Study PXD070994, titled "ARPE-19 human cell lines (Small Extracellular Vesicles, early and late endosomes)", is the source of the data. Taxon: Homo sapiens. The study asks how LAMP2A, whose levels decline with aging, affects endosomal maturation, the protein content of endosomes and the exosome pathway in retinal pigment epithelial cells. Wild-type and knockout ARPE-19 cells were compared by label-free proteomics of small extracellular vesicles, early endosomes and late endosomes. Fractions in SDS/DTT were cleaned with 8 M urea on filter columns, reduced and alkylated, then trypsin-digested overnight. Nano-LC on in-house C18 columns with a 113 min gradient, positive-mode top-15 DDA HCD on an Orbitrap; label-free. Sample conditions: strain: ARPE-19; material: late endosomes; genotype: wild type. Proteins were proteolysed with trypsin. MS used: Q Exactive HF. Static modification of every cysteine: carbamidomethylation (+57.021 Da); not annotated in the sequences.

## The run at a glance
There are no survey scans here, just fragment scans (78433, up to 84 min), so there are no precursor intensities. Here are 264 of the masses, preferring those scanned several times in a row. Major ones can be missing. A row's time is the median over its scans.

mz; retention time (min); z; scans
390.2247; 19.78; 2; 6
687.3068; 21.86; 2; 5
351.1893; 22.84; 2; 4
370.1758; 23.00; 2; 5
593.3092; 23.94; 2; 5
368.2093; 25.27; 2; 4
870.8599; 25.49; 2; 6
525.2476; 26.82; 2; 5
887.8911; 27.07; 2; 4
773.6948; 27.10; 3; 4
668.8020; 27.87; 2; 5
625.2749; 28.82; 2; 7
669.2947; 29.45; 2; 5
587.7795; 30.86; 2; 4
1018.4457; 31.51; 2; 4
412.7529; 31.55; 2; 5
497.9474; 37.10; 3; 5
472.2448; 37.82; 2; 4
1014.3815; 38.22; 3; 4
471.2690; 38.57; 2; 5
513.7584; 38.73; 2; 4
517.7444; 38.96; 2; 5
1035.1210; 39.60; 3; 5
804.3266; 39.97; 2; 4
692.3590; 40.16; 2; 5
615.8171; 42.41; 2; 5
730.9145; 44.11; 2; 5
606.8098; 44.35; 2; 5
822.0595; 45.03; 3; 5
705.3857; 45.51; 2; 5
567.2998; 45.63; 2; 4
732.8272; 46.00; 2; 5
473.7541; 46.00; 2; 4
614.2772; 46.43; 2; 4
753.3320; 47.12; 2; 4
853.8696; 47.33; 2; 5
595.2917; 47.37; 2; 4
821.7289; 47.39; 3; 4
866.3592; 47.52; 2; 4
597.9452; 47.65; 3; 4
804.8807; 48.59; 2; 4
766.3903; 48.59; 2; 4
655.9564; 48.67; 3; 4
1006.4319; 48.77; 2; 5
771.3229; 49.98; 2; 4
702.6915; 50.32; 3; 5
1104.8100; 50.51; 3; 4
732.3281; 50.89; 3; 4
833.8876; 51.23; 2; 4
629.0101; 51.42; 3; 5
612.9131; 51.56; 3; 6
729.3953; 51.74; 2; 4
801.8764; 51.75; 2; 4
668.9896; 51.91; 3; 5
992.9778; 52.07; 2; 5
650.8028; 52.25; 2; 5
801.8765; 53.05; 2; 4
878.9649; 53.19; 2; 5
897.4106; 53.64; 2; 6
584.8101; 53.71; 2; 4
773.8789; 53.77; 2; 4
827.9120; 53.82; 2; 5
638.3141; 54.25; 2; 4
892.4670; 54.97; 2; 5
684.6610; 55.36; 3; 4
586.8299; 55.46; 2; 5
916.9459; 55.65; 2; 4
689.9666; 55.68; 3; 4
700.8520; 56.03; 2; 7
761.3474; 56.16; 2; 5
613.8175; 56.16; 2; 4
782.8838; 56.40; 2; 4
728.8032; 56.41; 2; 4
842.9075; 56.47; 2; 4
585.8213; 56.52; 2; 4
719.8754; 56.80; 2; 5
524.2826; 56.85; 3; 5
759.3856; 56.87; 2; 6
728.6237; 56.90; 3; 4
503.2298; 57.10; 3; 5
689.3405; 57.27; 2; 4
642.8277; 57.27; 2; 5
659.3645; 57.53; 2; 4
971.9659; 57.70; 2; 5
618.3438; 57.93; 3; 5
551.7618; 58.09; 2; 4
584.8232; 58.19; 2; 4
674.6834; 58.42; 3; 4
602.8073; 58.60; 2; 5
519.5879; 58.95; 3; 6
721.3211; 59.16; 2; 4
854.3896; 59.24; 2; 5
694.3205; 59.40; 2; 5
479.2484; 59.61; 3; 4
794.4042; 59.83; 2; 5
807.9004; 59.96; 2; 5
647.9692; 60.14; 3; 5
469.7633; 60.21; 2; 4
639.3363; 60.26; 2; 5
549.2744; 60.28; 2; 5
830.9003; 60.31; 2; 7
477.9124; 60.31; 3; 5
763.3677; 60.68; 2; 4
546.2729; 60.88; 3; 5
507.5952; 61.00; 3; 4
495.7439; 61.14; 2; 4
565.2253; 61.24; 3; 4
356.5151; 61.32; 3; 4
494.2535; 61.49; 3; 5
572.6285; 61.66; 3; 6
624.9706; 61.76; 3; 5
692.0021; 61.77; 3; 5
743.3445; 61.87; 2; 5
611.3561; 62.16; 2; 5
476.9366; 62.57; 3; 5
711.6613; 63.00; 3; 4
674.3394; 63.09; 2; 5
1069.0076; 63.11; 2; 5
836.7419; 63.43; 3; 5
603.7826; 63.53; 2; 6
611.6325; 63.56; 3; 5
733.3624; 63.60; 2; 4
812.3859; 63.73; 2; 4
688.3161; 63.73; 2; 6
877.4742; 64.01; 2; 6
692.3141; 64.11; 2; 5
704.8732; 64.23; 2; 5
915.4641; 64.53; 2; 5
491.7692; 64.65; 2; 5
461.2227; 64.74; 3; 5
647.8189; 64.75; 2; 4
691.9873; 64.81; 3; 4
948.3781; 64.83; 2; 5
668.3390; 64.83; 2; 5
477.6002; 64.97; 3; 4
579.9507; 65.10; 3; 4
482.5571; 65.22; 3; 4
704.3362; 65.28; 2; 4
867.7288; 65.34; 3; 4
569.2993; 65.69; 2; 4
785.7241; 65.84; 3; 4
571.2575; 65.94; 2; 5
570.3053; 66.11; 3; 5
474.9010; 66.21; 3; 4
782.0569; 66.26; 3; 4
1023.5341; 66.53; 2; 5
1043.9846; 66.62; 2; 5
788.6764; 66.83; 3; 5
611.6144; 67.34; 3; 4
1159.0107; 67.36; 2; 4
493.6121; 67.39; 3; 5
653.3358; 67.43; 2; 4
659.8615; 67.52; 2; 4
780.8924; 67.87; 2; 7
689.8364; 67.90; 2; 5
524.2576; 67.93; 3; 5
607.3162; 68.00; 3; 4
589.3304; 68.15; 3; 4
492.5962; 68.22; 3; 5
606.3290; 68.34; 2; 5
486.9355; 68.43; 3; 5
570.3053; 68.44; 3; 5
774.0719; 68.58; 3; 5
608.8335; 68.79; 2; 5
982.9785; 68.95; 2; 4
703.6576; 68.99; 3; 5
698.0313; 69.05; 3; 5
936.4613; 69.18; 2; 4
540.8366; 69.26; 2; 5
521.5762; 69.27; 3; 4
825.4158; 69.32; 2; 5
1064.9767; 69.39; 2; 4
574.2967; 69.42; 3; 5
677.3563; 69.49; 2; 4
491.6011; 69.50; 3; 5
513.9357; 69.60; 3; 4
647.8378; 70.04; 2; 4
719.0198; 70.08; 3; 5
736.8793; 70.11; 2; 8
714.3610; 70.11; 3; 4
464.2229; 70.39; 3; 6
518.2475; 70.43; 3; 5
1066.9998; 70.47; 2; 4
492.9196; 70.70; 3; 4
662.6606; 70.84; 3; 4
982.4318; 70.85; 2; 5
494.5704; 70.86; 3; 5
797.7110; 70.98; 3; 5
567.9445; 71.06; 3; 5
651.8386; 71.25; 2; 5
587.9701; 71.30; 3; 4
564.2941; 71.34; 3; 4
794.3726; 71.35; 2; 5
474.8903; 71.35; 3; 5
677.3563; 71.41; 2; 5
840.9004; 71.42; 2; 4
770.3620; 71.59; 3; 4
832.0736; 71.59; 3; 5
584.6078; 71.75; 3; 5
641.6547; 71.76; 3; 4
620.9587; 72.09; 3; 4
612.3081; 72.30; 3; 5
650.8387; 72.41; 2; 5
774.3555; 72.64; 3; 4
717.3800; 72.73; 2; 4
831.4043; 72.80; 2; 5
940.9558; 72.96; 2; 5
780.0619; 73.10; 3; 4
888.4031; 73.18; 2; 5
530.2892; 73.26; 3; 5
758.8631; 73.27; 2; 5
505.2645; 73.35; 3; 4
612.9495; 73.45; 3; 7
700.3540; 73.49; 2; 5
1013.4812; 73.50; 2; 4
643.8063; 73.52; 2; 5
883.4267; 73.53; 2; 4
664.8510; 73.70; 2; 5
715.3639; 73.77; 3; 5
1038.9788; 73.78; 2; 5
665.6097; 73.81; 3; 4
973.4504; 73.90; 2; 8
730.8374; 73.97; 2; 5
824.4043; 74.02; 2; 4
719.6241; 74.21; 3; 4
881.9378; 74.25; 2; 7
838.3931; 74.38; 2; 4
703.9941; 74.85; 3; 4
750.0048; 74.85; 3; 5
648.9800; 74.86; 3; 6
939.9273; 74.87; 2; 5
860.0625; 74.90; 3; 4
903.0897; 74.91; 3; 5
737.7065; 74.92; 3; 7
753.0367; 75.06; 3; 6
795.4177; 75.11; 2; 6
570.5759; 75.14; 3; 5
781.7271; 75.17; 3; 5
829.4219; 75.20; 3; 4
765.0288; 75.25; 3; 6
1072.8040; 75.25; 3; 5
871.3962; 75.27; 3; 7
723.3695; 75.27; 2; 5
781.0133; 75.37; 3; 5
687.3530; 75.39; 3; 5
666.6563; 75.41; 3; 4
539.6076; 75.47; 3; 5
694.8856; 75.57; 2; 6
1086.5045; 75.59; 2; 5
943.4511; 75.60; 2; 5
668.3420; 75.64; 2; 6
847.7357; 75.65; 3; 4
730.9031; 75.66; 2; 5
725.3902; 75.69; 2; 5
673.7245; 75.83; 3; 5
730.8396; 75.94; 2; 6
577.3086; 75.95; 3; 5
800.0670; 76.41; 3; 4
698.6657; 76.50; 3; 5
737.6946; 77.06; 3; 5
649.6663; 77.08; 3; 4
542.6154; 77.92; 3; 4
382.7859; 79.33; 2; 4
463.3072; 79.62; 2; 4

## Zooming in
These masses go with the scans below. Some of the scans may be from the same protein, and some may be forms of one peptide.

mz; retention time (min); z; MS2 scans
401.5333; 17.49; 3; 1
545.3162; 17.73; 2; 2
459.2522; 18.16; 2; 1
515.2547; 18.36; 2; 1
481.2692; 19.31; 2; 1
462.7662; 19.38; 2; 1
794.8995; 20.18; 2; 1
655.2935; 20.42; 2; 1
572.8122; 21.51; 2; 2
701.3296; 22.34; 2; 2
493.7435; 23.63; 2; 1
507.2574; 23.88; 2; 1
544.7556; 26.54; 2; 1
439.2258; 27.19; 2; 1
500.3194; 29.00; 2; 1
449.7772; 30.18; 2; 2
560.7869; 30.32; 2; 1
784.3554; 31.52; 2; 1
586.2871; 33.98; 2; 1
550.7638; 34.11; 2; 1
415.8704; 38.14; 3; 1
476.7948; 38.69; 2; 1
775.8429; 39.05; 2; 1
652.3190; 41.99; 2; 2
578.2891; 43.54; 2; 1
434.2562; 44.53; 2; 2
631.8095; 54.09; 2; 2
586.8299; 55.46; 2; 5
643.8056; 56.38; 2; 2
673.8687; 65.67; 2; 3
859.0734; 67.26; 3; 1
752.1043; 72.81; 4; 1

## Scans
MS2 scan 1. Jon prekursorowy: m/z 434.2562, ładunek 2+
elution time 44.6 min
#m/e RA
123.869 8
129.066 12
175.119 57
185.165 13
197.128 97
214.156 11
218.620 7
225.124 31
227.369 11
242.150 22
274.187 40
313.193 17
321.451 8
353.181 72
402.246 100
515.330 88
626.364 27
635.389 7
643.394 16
Putative peptide: (-17.03)-QLQIQVR - 0.99
Annotated peaks:
| m/z | ion |
|---|---|
| 175.12 | y1 |
| 274.19 | y2 |
| 402.25 | y3 |
| 515.33 | y4 |
| 643.39 | y5 |
| 225.12 | b2 |
| 353.18 | b3 |
| 626.36 | y5-NH3 |
| 197.13 | a2 |
| 214.16 | internal-LQ-CO |
| 242.15 | internal-LQ |

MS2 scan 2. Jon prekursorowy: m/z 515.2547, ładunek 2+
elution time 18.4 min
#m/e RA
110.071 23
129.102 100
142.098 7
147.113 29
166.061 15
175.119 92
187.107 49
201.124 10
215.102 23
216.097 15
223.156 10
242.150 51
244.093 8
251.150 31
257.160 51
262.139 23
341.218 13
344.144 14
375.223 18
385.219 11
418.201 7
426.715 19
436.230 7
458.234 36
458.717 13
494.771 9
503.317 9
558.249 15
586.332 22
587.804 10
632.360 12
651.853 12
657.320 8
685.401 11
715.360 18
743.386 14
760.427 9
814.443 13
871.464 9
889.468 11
Putative peptide: LHEEINM(+15.99)K - 0.75; else LHEM(+15.99)EGAVK - 0.15
Annotated peaks (top candidate):
| m/z | ion |
|---|---|
| 147.11 | y1 |
| 458.72 | y7(2+) |
| 251.15 | b2 |
| 129.10 | y1-H2O |
| 715.36 | y6-CH4SO |
| 426.72 | y7-CH4SO(2+) |
| 223.16 | a2 |
| 110.07 | H immonium |
Further peaks fit a co-eluting peptide: NEKGEVEQEKLDK, charge 3, m/z 515.93; its peaks: b2 244.09, y2 262.14, y3 375.22, y4 503.32, b5 558.25, y5 632.36, b6 657.32, y7 889.47

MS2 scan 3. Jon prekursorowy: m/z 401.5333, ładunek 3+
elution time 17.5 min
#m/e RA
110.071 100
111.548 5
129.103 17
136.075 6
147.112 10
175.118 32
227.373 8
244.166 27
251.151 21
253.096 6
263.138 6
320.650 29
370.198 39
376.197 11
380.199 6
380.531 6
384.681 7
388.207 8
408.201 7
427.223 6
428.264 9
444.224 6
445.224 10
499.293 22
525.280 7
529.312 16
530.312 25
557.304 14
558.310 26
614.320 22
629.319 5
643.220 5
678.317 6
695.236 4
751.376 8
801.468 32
Putative peptide: HLHHDAGIM(+15.99)R - 0.99
Annotated peaks:
| m/z | ion |
|---|---|
| 175.12 | y1 |
| 678.32 | y6 |
| 408.20 | y7(2+) |
| 251.15 | b2 |
| 388.21 | b3 |
| 263.14 | b4(2+) |
| 320.65 | b5(2+) |
| 384.68 | b7(2+) |
| 428.26 | y4-CH4SO |
| 614.32 | y6-CH4SO |
| 376.20 | y7-CH4SO(2+) |
| 370.20 | b3-H2O |
| 380.20 | parent-CH4SO(3+) |
| 110.07 | H immonium |
| 380.53 | parent-CH4SO(3+) isotope |

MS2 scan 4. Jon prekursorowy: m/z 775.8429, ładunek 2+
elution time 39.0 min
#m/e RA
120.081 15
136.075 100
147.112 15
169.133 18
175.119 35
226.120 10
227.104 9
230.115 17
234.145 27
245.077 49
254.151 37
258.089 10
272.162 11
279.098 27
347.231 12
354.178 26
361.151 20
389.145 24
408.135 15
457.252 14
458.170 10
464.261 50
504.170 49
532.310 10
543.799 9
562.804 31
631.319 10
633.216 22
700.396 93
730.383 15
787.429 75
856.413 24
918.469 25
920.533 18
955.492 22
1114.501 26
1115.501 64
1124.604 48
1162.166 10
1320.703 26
Putative peptide: (-17.03)-QNYDEMSPAGQISK - 0.99
Annotated peaks:
| m/z | ion |
|---|---|
| 147.11 | y1 |
| 234.15 | y2 |
| 347.23 | y3 |
| 532.31 | y5 |
| 700.40 | y7 |
| 787.43 | y8 |
| 918.47 | y9 |
| 389.15 | b3 |
| 504.17 | b4 |
| 633.22 | b5 |
| 361.15 | a3 |
| 226.12 | internal-PAG |
| 245.08 | internal-DE |
| 279.10 | internal-YD |
| 354.18 | internal-PAGQ |
| 136.08 | Y immonium |

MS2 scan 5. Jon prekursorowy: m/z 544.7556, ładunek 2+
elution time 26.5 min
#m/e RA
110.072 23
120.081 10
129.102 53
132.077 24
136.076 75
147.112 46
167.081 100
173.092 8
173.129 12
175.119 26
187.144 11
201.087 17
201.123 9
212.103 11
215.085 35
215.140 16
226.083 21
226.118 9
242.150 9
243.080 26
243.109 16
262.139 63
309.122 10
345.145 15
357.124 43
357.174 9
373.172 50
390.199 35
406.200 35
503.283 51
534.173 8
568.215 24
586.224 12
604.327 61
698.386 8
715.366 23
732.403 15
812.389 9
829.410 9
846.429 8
Putative peptide: (-17.03)-QMNQTLQDK - 0.99
Annotated peaks:
| m/z | ion |
|---|---|
| 147.11 | y1 |
| 262.14 | y2 |
| 390.20 | y3 |
| 503.28 | y4 |
| 604.33 | y5 |
| 846.43 | y7 |
| 243.08 | b2 |
| 357.12 | b3 |
| 586.22 | b5 |
| 129.10 | y1-H2O |
| 373.17 | y3-NH3 |
| 715.37 | y6-NH3 |
| 829.41 | y7-NH3 |
| 568.22 | b5-H2O |
| 215.09 | a2 |
| 187.14 | internal-TL-CO |
| 215.14 | internal-TL |
| 242.15 | internal-LQ |
| 243.11 | internal-NQ |
| 357.17 | internal-LQD |

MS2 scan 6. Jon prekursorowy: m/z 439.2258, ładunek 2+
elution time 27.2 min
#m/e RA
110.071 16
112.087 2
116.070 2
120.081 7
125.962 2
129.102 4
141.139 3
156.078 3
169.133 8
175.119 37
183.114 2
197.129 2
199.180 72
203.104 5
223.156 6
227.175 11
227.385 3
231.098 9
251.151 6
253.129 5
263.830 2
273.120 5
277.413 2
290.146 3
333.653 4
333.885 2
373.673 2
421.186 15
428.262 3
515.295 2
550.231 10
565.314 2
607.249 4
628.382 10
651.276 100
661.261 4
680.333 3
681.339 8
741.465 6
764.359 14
Putative peptide: LITEMDR - 0.99
Annotated peaks:
| m/z | ion |
|---|---|
| 175.12 | y1 |
| 290.15 | y2 |
| 421.19 | y3 |
| 550.23 | y4 |
| 651.28 | y5 |
| 764.36 | y6 |
| 227.18 | b2 |
| 273.12 | y2-NH3 |
| 199.18 | a2 |
| 203.10 | internal-TE-CO |
| 231.10 | internal-TE |
| 112.09 | R-NH3 immonium |

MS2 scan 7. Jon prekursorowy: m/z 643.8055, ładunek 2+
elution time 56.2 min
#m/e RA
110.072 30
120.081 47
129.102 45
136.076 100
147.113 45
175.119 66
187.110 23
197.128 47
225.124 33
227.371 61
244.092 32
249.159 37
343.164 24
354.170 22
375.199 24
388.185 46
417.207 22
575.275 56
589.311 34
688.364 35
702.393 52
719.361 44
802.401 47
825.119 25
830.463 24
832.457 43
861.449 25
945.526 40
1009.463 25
Putative peptide: (-17.03)-QLEMNLAEAER - 0.99
Annotated peaks:
| m/z | ion |
|---|---|
| 175.12 | y1 |
| 375.20 | y3 |
| 575.28 | y5 |
| 688.36 | y6 |
| 802.40 | y7 |
| 225.12 | b2 |
| 354.17 | b3 |
| 197.13 | a2 |

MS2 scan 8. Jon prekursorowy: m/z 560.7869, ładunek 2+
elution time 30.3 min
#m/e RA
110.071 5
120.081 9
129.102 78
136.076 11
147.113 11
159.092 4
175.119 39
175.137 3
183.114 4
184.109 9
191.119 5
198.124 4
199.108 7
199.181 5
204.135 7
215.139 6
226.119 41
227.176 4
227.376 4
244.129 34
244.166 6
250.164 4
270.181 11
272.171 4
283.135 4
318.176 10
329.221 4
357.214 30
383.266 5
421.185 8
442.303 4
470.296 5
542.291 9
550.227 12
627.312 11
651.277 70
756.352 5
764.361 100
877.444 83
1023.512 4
Compared with scan 6, the neutral mass is about 243.12 Da heavier. Shared peaks include scan 6's y1, y3, y4, y5 and y6. Moved by the same mass: that scan's b2 to 470.30 (b4 here).
Putative peptide: DKLITEMDR - 0.99
Annotated peaks:
| m/z | ion |
|---|---|
| 175.12 | y1 |
| 421.19 | y3 |
| 550.23 | y4 |
| 651.28 | y5 |
| 764.36 | y6 |
| 877.44 | y7 |
| 244.13 | b2 |
| 357.21 | b3 |
| 470.30 | b4 |
| 226.12 | b2-H2O |
| 329.22 | a3 |
| 442.30 | a4 |
| 199.18 | internal-LI-CO |
| 215.14 | internal-IT |
| 227.18 | internal-LI |

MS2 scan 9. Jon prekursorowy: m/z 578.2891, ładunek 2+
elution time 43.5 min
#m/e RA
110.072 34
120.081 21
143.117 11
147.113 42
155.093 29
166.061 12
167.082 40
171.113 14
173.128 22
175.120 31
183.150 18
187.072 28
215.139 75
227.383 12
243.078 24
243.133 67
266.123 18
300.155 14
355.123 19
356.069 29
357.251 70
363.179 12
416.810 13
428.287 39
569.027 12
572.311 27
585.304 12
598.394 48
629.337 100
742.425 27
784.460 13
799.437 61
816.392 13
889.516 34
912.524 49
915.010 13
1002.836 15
Putative peptide: (-17.03)-QMEGEGIAPIK - 0.99
Annotated peaks:
| m/z | ion |
|---|---|
| 147.11 | y1 |
| 357.25 | y3 |
| 428.29 | y4 |
| 598.39 | y6 |
| 784.46 | y8 |
| 243.08 | b2 |
| 300.16 | internal-EGI |

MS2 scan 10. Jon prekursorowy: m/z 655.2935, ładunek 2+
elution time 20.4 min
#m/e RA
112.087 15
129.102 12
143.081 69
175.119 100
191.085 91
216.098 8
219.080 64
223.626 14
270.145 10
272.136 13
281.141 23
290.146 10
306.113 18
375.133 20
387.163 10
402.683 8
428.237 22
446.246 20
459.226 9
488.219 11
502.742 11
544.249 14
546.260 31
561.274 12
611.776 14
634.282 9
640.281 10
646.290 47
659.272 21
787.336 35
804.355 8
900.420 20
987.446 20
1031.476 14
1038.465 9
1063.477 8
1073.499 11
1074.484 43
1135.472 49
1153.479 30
Putative peptide: SMSSLQDDRDR - 0.99
Annotated peaks:
| m/z | ion |
|---|---|
| 175.12 | y1 |
| 290.15 | y2 |
| 446.25 | y3 |
| 561.27 | y4 |
| 804.36 | y6 |
| 402.68 | y6(2+) |
| 459.23 | y7(2+) |
| 502.74 | y8(2+) |
| 546.26 | y9(2+) |
| 611.78 | y10(2+) |
| 219.08 | b2 |
| 306.11 | b3 |
| 634.28 | b6 |
| 1135.47 | b10 |
| 272.14 | y2-H2O |
| 428.24 | y3-H2O |
| 544.25 | y4-NH3 |
| 659.27 | y5-NH3 |
| 787.34 | y6-NH3 |
| 900.42 | y7-NH3 |
| 987.45 | y8-NH3 |
| 1073.50 | y9-H2O |
| 1074.48 | y9-NH3 |
| 375.13 | b4-H2O |
| 488.22 | b5-H2O |
| 191.09 | a2 |
| 646.29 | parent-H2O(2+) |
| 387.16 | internal-DDR |
| 112.09 | R-NH3 immonium |

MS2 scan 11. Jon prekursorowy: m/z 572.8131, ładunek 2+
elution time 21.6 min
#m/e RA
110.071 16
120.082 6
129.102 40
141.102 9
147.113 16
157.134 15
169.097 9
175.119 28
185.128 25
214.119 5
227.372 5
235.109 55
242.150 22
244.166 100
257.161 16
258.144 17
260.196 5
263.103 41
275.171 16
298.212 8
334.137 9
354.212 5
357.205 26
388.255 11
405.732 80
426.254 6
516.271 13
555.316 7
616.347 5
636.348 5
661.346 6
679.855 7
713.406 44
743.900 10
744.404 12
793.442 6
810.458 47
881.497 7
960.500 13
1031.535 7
Putative peptide: IAGLEEEKQK - 0.99
Annotated peaks:
| m/z | ion |
|---|---|
| 147.11 | y1 |
| 275.17 | y2 |
| 661.35 | y5 |
| 960.50 | y8 |
| 1031.54 | y9 |
| 516.27 | y9(2+) |
| 185.13 | b2 |
| 242.15 | b3 |
| 129.10 | y1-H2O |
| 257.16 | y2-H2O |
| 258.14 | y2-NH3 |
| 157.13 | a2 |

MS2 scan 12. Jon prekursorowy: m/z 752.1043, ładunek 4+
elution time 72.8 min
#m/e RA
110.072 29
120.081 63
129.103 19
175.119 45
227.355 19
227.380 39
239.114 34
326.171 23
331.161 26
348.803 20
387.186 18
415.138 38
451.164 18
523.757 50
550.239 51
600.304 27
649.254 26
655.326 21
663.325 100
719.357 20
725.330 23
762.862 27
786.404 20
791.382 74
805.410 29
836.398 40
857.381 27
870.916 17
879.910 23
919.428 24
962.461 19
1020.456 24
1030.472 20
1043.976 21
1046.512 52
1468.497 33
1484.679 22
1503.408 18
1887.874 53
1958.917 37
Putative peptide: KSDPEELREPQQSFSEAQQQLCNTR - 0.99
Annotated peaks:
| m/z | ion |
|---|---|
| 175.12 | y1 |
| 550.24 | y4 |
| 663.33 | y5 |
| 791.38 | y6 |
| 919.43 | y7 |
| 331.16 | b3 |
| 655.33 | b11(2+) |
| 719.36 | b12(2+) |
| 762.86 | b13(2+) |
| 836.40 | b14(2+) |
| 879.91 | b15(2+) |
| 1887.87 | b16 |
| 1958.92 | b17 |
| 1043.98 | b18(2+) |
| 387.19 | y6-H2O(2+) |
| 1030.47 | y8-NH3 |
| 870.92 | b15-H2O(2+) |
| 120.08 | F immonium |

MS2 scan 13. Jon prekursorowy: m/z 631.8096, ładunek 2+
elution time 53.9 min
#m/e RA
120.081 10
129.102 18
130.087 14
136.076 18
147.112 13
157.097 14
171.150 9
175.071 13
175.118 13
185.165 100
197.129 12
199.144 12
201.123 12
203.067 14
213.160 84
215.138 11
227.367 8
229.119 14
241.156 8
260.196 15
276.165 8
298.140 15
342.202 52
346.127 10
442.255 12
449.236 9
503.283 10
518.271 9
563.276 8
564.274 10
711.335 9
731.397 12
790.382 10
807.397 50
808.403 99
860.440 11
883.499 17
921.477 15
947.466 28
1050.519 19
Putative peptide: DSLSEEVQDLK - 0.99
Annotated peaks:
| m/z | ion |
|---|---|
| 147.11 | y1 |
| 260.20 | y2 |
| 503.28 | y4 |
| 731.40 | y6 |
| 860.44 | y7 |
| 947.47 | y8 |
| 203.07 | b2 |
| 129.10 | y1-H2O |
| 130.09 | y1-NH3 |
| 298.14 | b3-H2O |
| 175.07 | a2 |

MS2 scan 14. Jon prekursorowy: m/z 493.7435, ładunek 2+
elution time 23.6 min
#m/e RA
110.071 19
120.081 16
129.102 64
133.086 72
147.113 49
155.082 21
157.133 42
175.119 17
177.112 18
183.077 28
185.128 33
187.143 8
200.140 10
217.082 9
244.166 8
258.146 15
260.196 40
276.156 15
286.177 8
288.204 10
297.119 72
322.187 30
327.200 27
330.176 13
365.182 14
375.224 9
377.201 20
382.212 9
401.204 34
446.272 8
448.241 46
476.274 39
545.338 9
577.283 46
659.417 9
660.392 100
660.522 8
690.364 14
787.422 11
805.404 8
Putative peptide: (-17.03)-QANLEATEK - 0.99
Annotated peaks:
| m/z | ion |
|---|---|
| 147.11 | y1 |
| 276.16 | y2 |
| 377.20 | y3 |
| 448.24 | y4 |
| 577.28 | y5 |
| 690.36 | y6 |
| 183.08 | b2 |
| 297.12 | b3 |
| 129.10 | y1-H2O |
| 258.15 | y2-H2O |
| 155.08 | a2 |

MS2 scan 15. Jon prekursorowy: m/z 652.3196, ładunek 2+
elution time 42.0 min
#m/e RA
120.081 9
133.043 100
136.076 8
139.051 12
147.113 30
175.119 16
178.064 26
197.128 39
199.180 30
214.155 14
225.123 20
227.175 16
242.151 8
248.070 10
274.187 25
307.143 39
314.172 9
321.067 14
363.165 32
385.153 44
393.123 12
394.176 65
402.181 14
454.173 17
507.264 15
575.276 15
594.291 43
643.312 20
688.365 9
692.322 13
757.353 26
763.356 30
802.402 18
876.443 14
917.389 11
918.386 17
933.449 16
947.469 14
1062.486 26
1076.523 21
Compared with scan 7, the neutral mass is about 17.03 Da heavier. Recurring here: scan 7's y1, y5, y6 and y7. Shifted by that mass: that scan's b2 to 242.15.
Putative peptide: QLEMNLAEAER - 0.99
Annotated peaks:
| m/z | ion |
|---|---|
| 175.12 | y1 |
| 575.28 | y5 |
| 688.37 | y6 |
| 802.40 | y7 |
| 933.45 | y8 |
| 1062.49 | y9 |
| 242.15 | b2 |
| 225.12 | b2-NH3 |
| 214.16 | a2 |
| 643.31 | parent-H2O(2+) |
Further peaks fit a co-eluting peptide: ILEALASSEDVR, charge 2, m/z 651.85; its peaks: b2 227.18, y2 274.19, y6 692.32, y7 763.36, y8 876.44, y10 1076.52

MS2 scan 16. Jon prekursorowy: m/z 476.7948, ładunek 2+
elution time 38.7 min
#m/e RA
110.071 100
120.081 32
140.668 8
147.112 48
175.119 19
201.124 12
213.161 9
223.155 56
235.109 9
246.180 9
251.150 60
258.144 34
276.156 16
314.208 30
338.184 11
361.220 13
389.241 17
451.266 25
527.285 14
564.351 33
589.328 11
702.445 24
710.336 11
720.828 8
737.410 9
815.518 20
Putative peptide: HLSIILEK - 0.99
Annotated peaks:
| m/z | ion |
|---|---|
| 147.11 | y1 |
| 276.16 | y2 |
| 389.24 | y3 |
| 702.45 | y6 |
| 815.52 | y7 |
| 251.15 | b2 |
| 338.18 | b3 |
| 451.27 | b4 |
| 564.35 | b5 |
| 258.14 | y2-H2O |
| 223.16 | a2 |
| 201.12 | internal-LS |
| 314.21 | internal-LSI |
| 110.07 | H immonium |

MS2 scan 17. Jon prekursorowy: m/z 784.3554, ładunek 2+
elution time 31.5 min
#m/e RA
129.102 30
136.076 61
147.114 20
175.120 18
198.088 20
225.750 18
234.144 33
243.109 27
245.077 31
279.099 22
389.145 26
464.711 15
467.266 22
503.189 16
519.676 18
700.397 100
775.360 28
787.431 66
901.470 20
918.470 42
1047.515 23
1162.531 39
Against scan 4, the neutral mass is about 17.03 Da heavier. Shared peaks include scan 4's y1, y2, y7, y8 and y9.
Putative peptide: QNYDEMSPAGQISK - 0.99
Annotated peaks:
| m/z | ion |
|---|---|
| 147.11 | y1 |
| 234.14 | y2 |
| 700.40 | y7 |
| 787.43 | y8 |
| 918.47 | y9 |
| 1047.52 | y10 |
| 1162.53 | y11 |
| 243.11 | b2 |
| 129.10 | y1-H2O |
| 389.15 | b3-NH3 |
| 503.19 | b4-H2O |
| 775.36 | parent-H2O(2+) |
| 245.08 | internal-DE |
| 279.10 | internal-YD |
| 136.08 | Y immonium |

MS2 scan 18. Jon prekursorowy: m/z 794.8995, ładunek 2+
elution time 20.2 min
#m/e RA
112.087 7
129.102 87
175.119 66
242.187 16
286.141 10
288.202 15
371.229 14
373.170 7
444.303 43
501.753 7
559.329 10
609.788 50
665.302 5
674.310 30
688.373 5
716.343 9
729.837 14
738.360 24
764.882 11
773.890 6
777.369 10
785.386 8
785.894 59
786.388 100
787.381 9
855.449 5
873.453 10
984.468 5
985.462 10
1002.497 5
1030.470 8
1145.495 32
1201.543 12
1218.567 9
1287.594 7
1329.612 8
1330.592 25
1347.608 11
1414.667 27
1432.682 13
Putative peptide: LKESEEANEDLRR - 0.99
Annotated peaks:
| m/z | ion |
|---|---|
| 175.12 | y1 |
| 444.30 | y3 |
| 559.33 | y4 |
| 688.37 | y5 |
| 873.45 | y7 |
| 1002.50 | y8 |
| 501.75 | y8(2+) |
| 1218.57 | y10 |
| 609.79 | y10(2+) |
| 1347.61 | y11 |
| 674.31 | y11(2+) |
| 738.36 | y12(2+) |
| 242.19 | b2 |
| 371.23 | b3 |
| 716.34 | b6 |
| 787.38 | b7 |
| 1030.47 | b9 |
| 1145.50 | b10 |
| 1414.67 | b12 |
| 785.39 | y6-NH3 |
| 855.45 | y7-H2O |
| 985.46 | y8-NH3 |
| 1201.54 | y10-NH3 |
| 1329.61 | y11-H2O |
| 1330.59 | y11-NH3 |
| 665.30 | y11-H2O(2+) |
| 729.84 | y12-NH3(2+) |
| 785.89 | parent-H2O(2+) |
| 786.39 | parent-NH3(2+) |
| 112.09 | R-NH3 immonium |

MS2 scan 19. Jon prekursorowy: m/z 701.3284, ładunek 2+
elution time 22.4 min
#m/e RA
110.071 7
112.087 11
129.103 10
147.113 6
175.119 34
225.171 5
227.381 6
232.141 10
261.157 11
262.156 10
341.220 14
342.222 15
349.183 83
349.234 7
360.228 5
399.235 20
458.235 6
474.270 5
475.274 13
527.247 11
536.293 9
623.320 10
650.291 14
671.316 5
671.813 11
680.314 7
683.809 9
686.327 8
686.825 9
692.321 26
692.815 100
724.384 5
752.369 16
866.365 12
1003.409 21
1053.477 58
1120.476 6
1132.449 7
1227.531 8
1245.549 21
Putative peptide: RLEHSEWDSSR - 0.99
Annotated peaks:
| m/z | ion |
|---|---|
| 175.12 | y1 |
| 349.18 | y3 |
| 650.29 | y5 |
| 866.37 | y7 |
| 1003.41 | y8 |
| 1132.45 | y9 |
| 1245.55 | y10 |
| 399.24 | b3 |
| 536.29 | b4 |
| 623.32 | b5 |
| 752.37 | b6 |
| 1053.48 | b8 |
| 527.25 | b8(2+) |
| 1227.53 | b10 |
| 692.32 | parent-H2O(2+) |
| 692.82 | parent-NH3(2+) |
| 110.07 | H immonium |
| 112.09 | R-NH3 immonium |

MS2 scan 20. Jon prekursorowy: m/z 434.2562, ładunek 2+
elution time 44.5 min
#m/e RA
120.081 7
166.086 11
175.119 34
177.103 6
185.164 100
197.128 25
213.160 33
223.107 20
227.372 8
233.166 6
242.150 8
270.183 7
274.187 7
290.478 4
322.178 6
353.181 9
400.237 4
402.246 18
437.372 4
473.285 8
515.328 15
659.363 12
Same precursor as scan 1 and at about the same time. The peaks in common include scan 1's b3, y1, y2, y3 and y4.
Putative peptide: (-17.03)-QLQIQVR - 0.98
Annotated peaks:
| m/z | ion |
|---|---|
| 175.12 | y1 |
| 274.19 | y2 |
| 402.25 | y3 |
| 515.33 | y4 |
| 353.18 | b3 |
| 197.13 | a2 |

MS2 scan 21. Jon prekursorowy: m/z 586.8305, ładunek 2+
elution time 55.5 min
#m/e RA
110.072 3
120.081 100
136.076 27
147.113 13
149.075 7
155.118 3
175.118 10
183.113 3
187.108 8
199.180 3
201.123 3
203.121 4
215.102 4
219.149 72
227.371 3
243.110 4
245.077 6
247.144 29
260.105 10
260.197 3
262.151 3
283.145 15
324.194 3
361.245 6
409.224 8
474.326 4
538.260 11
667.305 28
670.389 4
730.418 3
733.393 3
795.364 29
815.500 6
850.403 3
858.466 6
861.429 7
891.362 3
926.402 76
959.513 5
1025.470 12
Putative peptide: EDLNQVITIK - 0.90
Annotated peaks:
| m/z | ion |
|---|---|
| 147.11 | y1 |
| 260.20 | y2 |
| 361.25 | y3 |
| 474.33 | y4 |
| 815.50 | y7 |
| 245.08 | b2 |
Further peaks fit a co-eluting peptide: FVMQEEFSR, charge 2, m/z 586.77; its peaks: y1 175.12, b2 247.14, y2 262.15, y4 538.26, y5 667.31, y6 795.36, y7 926.40, y8 1025.47

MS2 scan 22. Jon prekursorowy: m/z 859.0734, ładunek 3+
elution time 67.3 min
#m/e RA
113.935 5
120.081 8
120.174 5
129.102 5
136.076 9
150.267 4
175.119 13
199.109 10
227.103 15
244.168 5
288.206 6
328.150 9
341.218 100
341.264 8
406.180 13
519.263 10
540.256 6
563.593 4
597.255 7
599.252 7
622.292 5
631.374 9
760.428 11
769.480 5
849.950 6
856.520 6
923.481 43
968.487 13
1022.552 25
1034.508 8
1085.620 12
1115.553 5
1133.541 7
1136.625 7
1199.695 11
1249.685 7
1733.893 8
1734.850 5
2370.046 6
Putative peptide: (-17.03)-QASPETSASPDGSQNLVYETELLR - 0.90
Annotated peaks:
| m/z | ion |
|---|---|
| 175.12 | y1 |
| 288.21 | y2 |
| 631.37 | y5 |
| 760.43 | y6 |
| 923.48 | y7 |
| 1022.55 | y8 |
| 1249.69 | y10 |
| 1733.89 | y15 |
| 597.26 | b6 |
| 328.15 | internal-PET |
| 136.08 | Y immonium |

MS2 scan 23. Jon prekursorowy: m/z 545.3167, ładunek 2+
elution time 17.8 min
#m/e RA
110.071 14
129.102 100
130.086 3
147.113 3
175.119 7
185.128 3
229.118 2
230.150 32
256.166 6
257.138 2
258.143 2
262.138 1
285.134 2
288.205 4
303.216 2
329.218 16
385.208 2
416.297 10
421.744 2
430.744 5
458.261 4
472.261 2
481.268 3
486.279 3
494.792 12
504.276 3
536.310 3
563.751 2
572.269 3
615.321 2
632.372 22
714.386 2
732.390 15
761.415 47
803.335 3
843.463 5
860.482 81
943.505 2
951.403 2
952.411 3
Putative peptide: TKVESEIRK - 0.99
Annotated peaks:
| m/z | ion |
|---|---|
| 147.11 | y1 |
| 303.22 | y2 |
| 416.30 | y3 |
| 632.37 | y5 |
| 761.42 | y6 |
| 860.48 | y7 |
| 430.74 | y7(2+) |
| 494.79 | y8(2+) |
| 230.15 | b2 |
| 329.22 | b3 |
| 458.26 | b4 |
| 472.26 | b8(2+) |
| 129.10 | y1-H2O |
| 130.09 | y1-NH3 |
| 843.46 | y7-NH3 |
| 421.74 | y7-H2O(2+) |
| 486.28 | y8-NH3(2+) |
| 385.21 | b7-H2O(2+) |
| 536.31 | parent-H2O(2+) |
| 229.12 | internal-VE |

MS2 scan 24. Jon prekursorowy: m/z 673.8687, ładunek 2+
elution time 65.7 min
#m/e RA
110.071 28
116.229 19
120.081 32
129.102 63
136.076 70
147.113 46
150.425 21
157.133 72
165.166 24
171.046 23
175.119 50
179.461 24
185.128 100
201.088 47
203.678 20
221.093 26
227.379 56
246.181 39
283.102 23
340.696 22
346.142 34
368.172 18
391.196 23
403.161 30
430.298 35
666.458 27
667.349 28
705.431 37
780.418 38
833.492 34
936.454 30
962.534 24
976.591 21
Putative peptide: LAAEEQFQALVK - 0.99
Annotated peaks:
| m/z | ion |
|---|---|
| 147.11 | y1 |
| 246.18 | y2 |
| 430.30 | y4 |
| 705.43 | y6 |
| 833.49 | y7 |
| 962.53 | y8 |
| 185.13 | b2 |
| 129.10 | y1-H2O |
| 157.13 | a2 |
| 120.08 | F immonium |

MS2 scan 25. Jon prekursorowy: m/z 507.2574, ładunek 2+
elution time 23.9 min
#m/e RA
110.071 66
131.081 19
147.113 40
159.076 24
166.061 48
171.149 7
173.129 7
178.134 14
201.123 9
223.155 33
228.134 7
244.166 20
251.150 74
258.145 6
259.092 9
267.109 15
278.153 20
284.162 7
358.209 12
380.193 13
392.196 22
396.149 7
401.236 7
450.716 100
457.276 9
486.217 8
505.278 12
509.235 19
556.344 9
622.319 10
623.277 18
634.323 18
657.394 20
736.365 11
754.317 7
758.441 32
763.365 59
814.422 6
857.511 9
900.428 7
Putative peptide: LHEEINMK - 0.99
Annotated peaks:
| m/z | ion |
|---|---|
| 147.11 | y1 |
| 278.15 | y2 |
| 392.20 | y3 |
| 505.28 | y4 |
| 634.32 | y5 |
| 763.37 | y6 |
| 900.43 | y7 |
| 450.72 | y7(2+) |
| 251.15 | b2 |
| 380.19 | b3 |
| 509.24 | b4 |
| 622.32 | b5 |
| 736.37 | b6 |
| 223.16 | a2 |
| 228.13 | internal-IN |
| 259.09 | internal-EE |
| 267.11 | internal-HE |
| 396.15 | internal-HEE |
| 486.22 | internal-EEIN |
| 110.07 | H immonium |

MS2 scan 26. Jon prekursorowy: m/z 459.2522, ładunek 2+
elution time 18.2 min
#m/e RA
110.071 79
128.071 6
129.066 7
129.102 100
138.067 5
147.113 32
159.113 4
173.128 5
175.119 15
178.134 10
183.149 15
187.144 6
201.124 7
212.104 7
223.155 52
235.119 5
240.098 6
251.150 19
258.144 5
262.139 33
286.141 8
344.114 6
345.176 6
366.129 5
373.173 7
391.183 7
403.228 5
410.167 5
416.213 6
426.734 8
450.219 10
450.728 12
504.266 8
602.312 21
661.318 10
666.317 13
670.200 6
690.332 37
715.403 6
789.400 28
Putative peptide: KVGEIEDK - 0.99
Annotated peaks:
| m/z | ion |
|---|---|
| 147.11 | y1 |
| 262.14 | y2 |
| 391.18 | y3 |
| 504.27 | y4 |
| 690.33 | y6 |
| 789.40 | y7 |
| 129.10 | y1-H2O |
| 373.17 | y3-H2O |
| 286.14 | internal-VGE |

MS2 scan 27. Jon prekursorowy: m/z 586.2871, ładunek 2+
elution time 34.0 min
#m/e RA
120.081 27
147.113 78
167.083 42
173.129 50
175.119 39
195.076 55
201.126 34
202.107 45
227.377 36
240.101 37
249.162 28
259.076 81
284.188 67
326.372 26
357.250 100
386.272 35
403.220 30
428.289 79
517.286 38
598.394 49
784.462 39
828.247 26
Relative to scan 9, this peptide measures about 16.00 Da heavier. Recurring here: that scan's y1, y3, y4, y6 and y8. Shifted by that mass: that scan's b2 to 259.08.
Putative peptide: (-17.03)-QM(+15.99)EGEGIAPIK - 0.99
Annotated peaks:
| m/z | ion |
|---|---|
| 147.11 | y1 |
| 357.25 | y3 |
| 428.29 | y4 |
| 598.39 | y6 |
| 784.46 | y8 |
| 259.08 | b2 |
| 195.08 | b2-CH4SO |

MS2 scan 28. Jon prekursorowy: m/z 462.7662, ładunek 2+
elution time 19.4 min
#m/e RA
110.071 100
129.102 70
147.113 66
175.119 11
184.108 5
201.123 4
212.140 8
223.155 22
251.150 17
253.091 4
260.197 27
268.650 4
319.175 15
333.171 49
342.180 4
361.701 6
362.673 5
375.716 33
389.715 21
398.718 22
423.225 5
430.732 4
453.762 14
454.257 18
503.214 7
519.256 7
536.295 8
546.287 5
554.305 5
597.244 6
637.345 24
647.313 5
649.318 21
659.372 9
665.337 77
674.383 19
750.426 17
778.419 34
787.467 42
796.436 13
Putative peptide: HLREELK - 0.98
Annotated peaks:
| m/z | ion |
|---|---|
| 147.11 | y1 |
| 260.20 | y2 |
| 674.38 | y5 |
| 787.47 | y6 |
| 251.15 | b2 |
| 536.30 | b4 |
| 268.65 | b4(2+) |
| 665.34 | b5 |
| 333.17 | b5(2+) |
| 778.42 | b6 |
| 389.72 | b6(2+) |
| 129.10 | y1-H2O |
| 223.16 | a2 |
| 637.35 | a5 |
| 750.43 | a6 |
| 453.76 | parent-H2O(2+) |
| 454.26 | parent-NH3(2+) |
| 110.07 | H immonium |

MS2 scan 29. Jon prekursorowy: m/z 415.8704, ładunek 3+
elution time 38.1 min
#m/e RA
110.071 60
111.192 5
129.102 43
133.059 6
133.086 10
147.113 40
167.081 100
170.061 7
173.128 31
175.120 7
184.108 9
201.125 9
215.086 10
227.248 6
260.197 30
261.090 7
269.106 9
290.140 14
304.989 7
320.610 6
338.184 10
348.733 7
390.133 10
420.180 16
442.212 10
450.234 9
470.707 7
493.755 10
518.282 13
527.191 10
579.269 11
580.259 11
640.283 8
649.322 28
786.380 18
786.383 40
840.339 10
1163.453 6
Putative peptide: QMSIHMEELK - 0.99
Annotated peaks:
| m/z | ion |
|---|---|
| 147.11 | y1 |
| 260.20 | y2 |
| 518.28 | y4 |
| 649.32 | y5 |
| 786.38 | y6 |
| 450.23 | y7(2+) |
| 493.76 | y8(2+) |
| 129.10 | y1-H2O |
| 442.21 | b4-H2O |
| 579.27 | b5-H2O |
| 580.26 | b5-NH3 |
| 290.14 | b5-H2O(2+) |
| 840.34 | b7-NH3 |
| 420.18 | b7-H2O(2+) |
| 173.13 | internal-SI-CO |
| 201.13 | internal-SI |
| 261.09 | internal-ME |
| 269.11 | internal-HM |
| 338.18 | internal-SIH |
| 390.13 | internal-MEE |
| 527.19 | internal-HMEE |
| 110.07 | H immonium |

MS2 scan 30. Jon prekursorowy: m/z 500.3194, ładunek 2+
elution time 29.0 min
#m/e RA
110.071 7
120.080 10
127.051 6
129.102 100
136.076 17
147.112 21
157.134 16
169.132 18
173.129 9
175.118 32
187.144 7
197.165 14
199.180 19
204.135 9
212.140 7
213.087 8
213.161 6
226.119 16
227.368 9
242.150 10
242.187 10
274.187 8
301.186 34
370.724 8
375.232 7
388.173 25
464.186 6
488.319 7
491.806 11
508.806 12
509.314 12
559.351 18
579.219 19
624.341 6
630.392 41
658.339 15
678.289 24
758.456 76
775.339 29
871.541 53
Putative peptide: KLQAALISR - 0.99
Annotated peaks:
| m/z | ion |
|---|---|
| 175.12 | y1 |
| 375.23 | y3 |
| 488.32 | y4 |
| 559.35 | y5 |
| 630.39 | y6 |
| 758.46 | y7 |
| 871.54 | y8 |
| 242.19 | b2 |
| 370.72 | y7-H2O(2+) |
| 212.14 | b4-H2O(2+) |
| 491.81 | parent-NH3(2+) |

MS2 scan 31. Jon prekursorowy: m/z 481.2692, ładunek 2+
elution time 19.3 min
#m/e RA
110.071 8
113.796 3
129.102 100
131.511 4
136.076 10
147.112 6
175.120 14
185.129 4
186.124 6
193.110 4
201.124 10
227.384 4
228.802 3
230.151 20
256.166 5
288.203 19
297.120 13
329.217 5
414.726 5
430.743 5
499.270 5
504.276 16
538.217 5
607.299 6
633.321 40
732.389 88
Compared with scan 23, the neutral mass is about 128.09 Da lighter. The peaks in common include that scan's b2 and b3. Shifted by that mass: that scan's y2 to 175.12 (y1 here), y3 to 288.20 (y2 here), y5 to 504.28 (y4 here), y6 to 633.32 (y5 here), y7 to 732.39 (y6 here).
Putative peptide: TKVESEIR - 0.99
Annotated peaks:
| m/z | ion |
|---|---|
| 175.12 | y1 |
| 288.20 | y2 |
| 504.28 | y4 |
| 633.32 | y5 |
| 732.39 | y6 |
| 430.74 | y7(2+) |
| 230.15 | b2 |
| 329.22 | b3 |

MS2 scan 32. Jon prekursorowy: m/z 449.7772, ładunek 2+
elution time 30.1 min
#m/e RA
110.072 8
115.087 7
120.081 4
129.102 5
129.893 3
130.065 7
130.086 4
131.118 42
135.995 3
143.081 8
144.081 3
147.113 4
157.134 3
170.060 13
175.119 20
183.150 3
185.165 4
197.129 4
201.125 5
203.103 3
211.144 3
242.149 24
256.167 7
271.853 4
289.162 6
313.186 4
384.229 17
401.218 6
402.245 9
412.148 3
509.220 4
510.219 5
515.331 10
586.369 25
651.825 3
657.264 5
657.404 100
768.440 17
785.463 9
Putative peptide: LQAALINR - 0.99
Annotated peaks:
| m/z | ion |
|---|---|
| 175.12 | y1 |
| 289.16 | y2 |
| 402.25 | y3 |
| 515.33 | y4 |
| 586.37 | y5 |
| 657.40 | y6 |
| 785.46 | y7 |
| 242.15 | b2 |
| 313.19 | b3 |
| 384.23 | b4 |
| 768.44 | y7-NH3 |
| 115.09 | internal-AA-CO |
| 143.08 | internal-AA |
| 256.17 | internal-AAL |

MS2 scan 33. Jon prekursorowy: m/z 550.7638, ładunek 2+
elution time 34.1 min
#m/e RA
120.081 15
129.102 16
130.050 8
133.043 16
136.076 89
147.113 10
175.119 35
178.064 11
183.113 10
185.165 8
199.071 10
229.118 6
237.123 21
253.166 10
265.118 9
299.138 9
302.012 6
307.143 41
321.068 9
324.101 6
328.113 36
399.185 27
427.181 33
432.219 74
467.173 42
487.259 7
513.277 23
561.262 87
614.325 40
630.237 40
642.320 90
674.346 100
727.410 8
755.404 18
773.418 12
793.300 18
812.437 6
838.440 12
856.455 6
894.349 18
Putative peptide: ESE(-18.01)VLEGAER - 0.35; else ES(-18.01)EVLEGAER - 0.25; else E(-18.01)SEVLEGAER - 0.20
Annotated peaks (top candidate):
| m/z | ion |
|---|---|
| 175.12 | y1 |
| 432.22 | y4 |
| 561.26 | y5 |
| 674.35 | y6 |
| 773.42 | y7 |
| 328.11 | b3 |
| 427.18 | b4 |
| 755.40 | y7-H2O |
| 199.07 | b2-H2O |
| 399.19 | a4 |

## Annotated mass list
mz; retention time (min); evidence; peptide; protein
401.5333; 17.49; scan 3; HLHHDAGIM(+15.99)R; GOLGB1
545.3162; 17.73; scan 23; TKVESEIRK; GOLGB1
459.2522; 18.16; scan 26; KVGEIEDK; GOLGB1
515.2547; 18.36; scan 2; LHEEINM(+15.99)K (uncertain); GOLGB1, if the peptide is right
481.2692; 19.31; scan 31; TKVESEIR; GOLGB1
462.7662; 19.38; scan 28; HLREELK; GOLGB1
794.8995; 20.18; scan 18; LKESEEANEDLRR; GOLGB1
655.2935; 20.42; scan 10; SMSSLQDDRDR; GOLGB1
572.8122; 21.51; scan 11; IAGLEEEKQK; GOLGB1
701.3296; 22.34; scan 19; RLEHSEWDSSR; GOLGB1
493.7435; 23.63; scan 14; (-17.03)-QANLEATEK; GOLGB1
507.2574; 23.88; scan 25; LHEEINMK; GOLGB1
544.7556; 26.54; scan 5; (-17.03)-QMNQTLQDK; GOLGB1
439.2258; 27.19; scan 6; LITEMDR; GOLGB1
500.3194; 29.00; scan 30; KLQAALISR; GOLGB1
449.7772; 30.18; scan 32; LQAALINR; GOLGB1
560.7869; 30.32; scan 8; DKLITEMDR; GOLGB1
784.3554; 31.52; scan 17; QNYDEMSPAGQISK; GOLGB1
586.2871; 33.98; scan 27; (-17.03)-QM(+15.99)EGEGIAPIK; GOLGB1
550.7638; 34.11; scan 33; ESE(-18.01)VLEGAER (site uncertain); GOLGB1
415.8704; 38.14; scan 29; QMSIHMEELK; GOLGB1
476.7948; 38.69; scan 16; HLSIILEK; GOLGB1
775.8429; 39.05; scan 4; (-17.03)-QNYDEMSPAGQISK; GOLGB1
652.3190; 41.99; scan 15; QLEMNLAEAER; GOLGB1
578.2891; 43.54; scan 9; (-17.03)-QMEGEGIAPIK; GOLGB1
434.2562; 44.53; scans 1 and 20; (-17.03)-QLQIQVR; GOLGB1
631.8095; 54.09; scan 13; DSLSEEVQDLK; GOLGB1
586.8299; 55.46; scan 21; EDLNQVITIK; GOLGB1
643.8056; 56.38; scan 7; (-17.03)-QLEMNLAEAER; GOLGB1
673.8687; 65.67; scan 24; LAAEEQFQALVK; GOLGB1
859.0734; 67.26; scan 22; (-17.03)-QASPETSASPDGSQNLVYETELLR; GOLGB1
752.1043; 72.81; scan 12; KSDPEELREPQQSFSEAQQQLCNTR; GOLGB1

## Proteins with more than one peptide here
- Scans 1, 3, 4, 5, 6, 7, 8, 9, 10, 11, 12, 13, 14, 15, 16, 17, 18, 19, 20, 21, 22, 23, 24, 25, 26, 27, 28, 29, 30, 31, 32 and 33: 28 peptides of Golgin subfamily B member 1 (GOLGB1, Q14789). These scans cover residues 600-610, 768-778, 844-853, 961-974, 995-1002, 1084-1104, 1200-1206, 1235-1241, 1484-1492, 1549-1557, 1750-1760, 1770-1778, 1849-1858, 1980-1988, 2193-2203, 2242-2251, 2373-2380, 2487-2494, 2538-2547, 2576-2588, 2672-2679, 2686-2695, 3008-3031, 3123-3147 and 3180-3190 of its 3259 residues. Scan 2 may belong here too.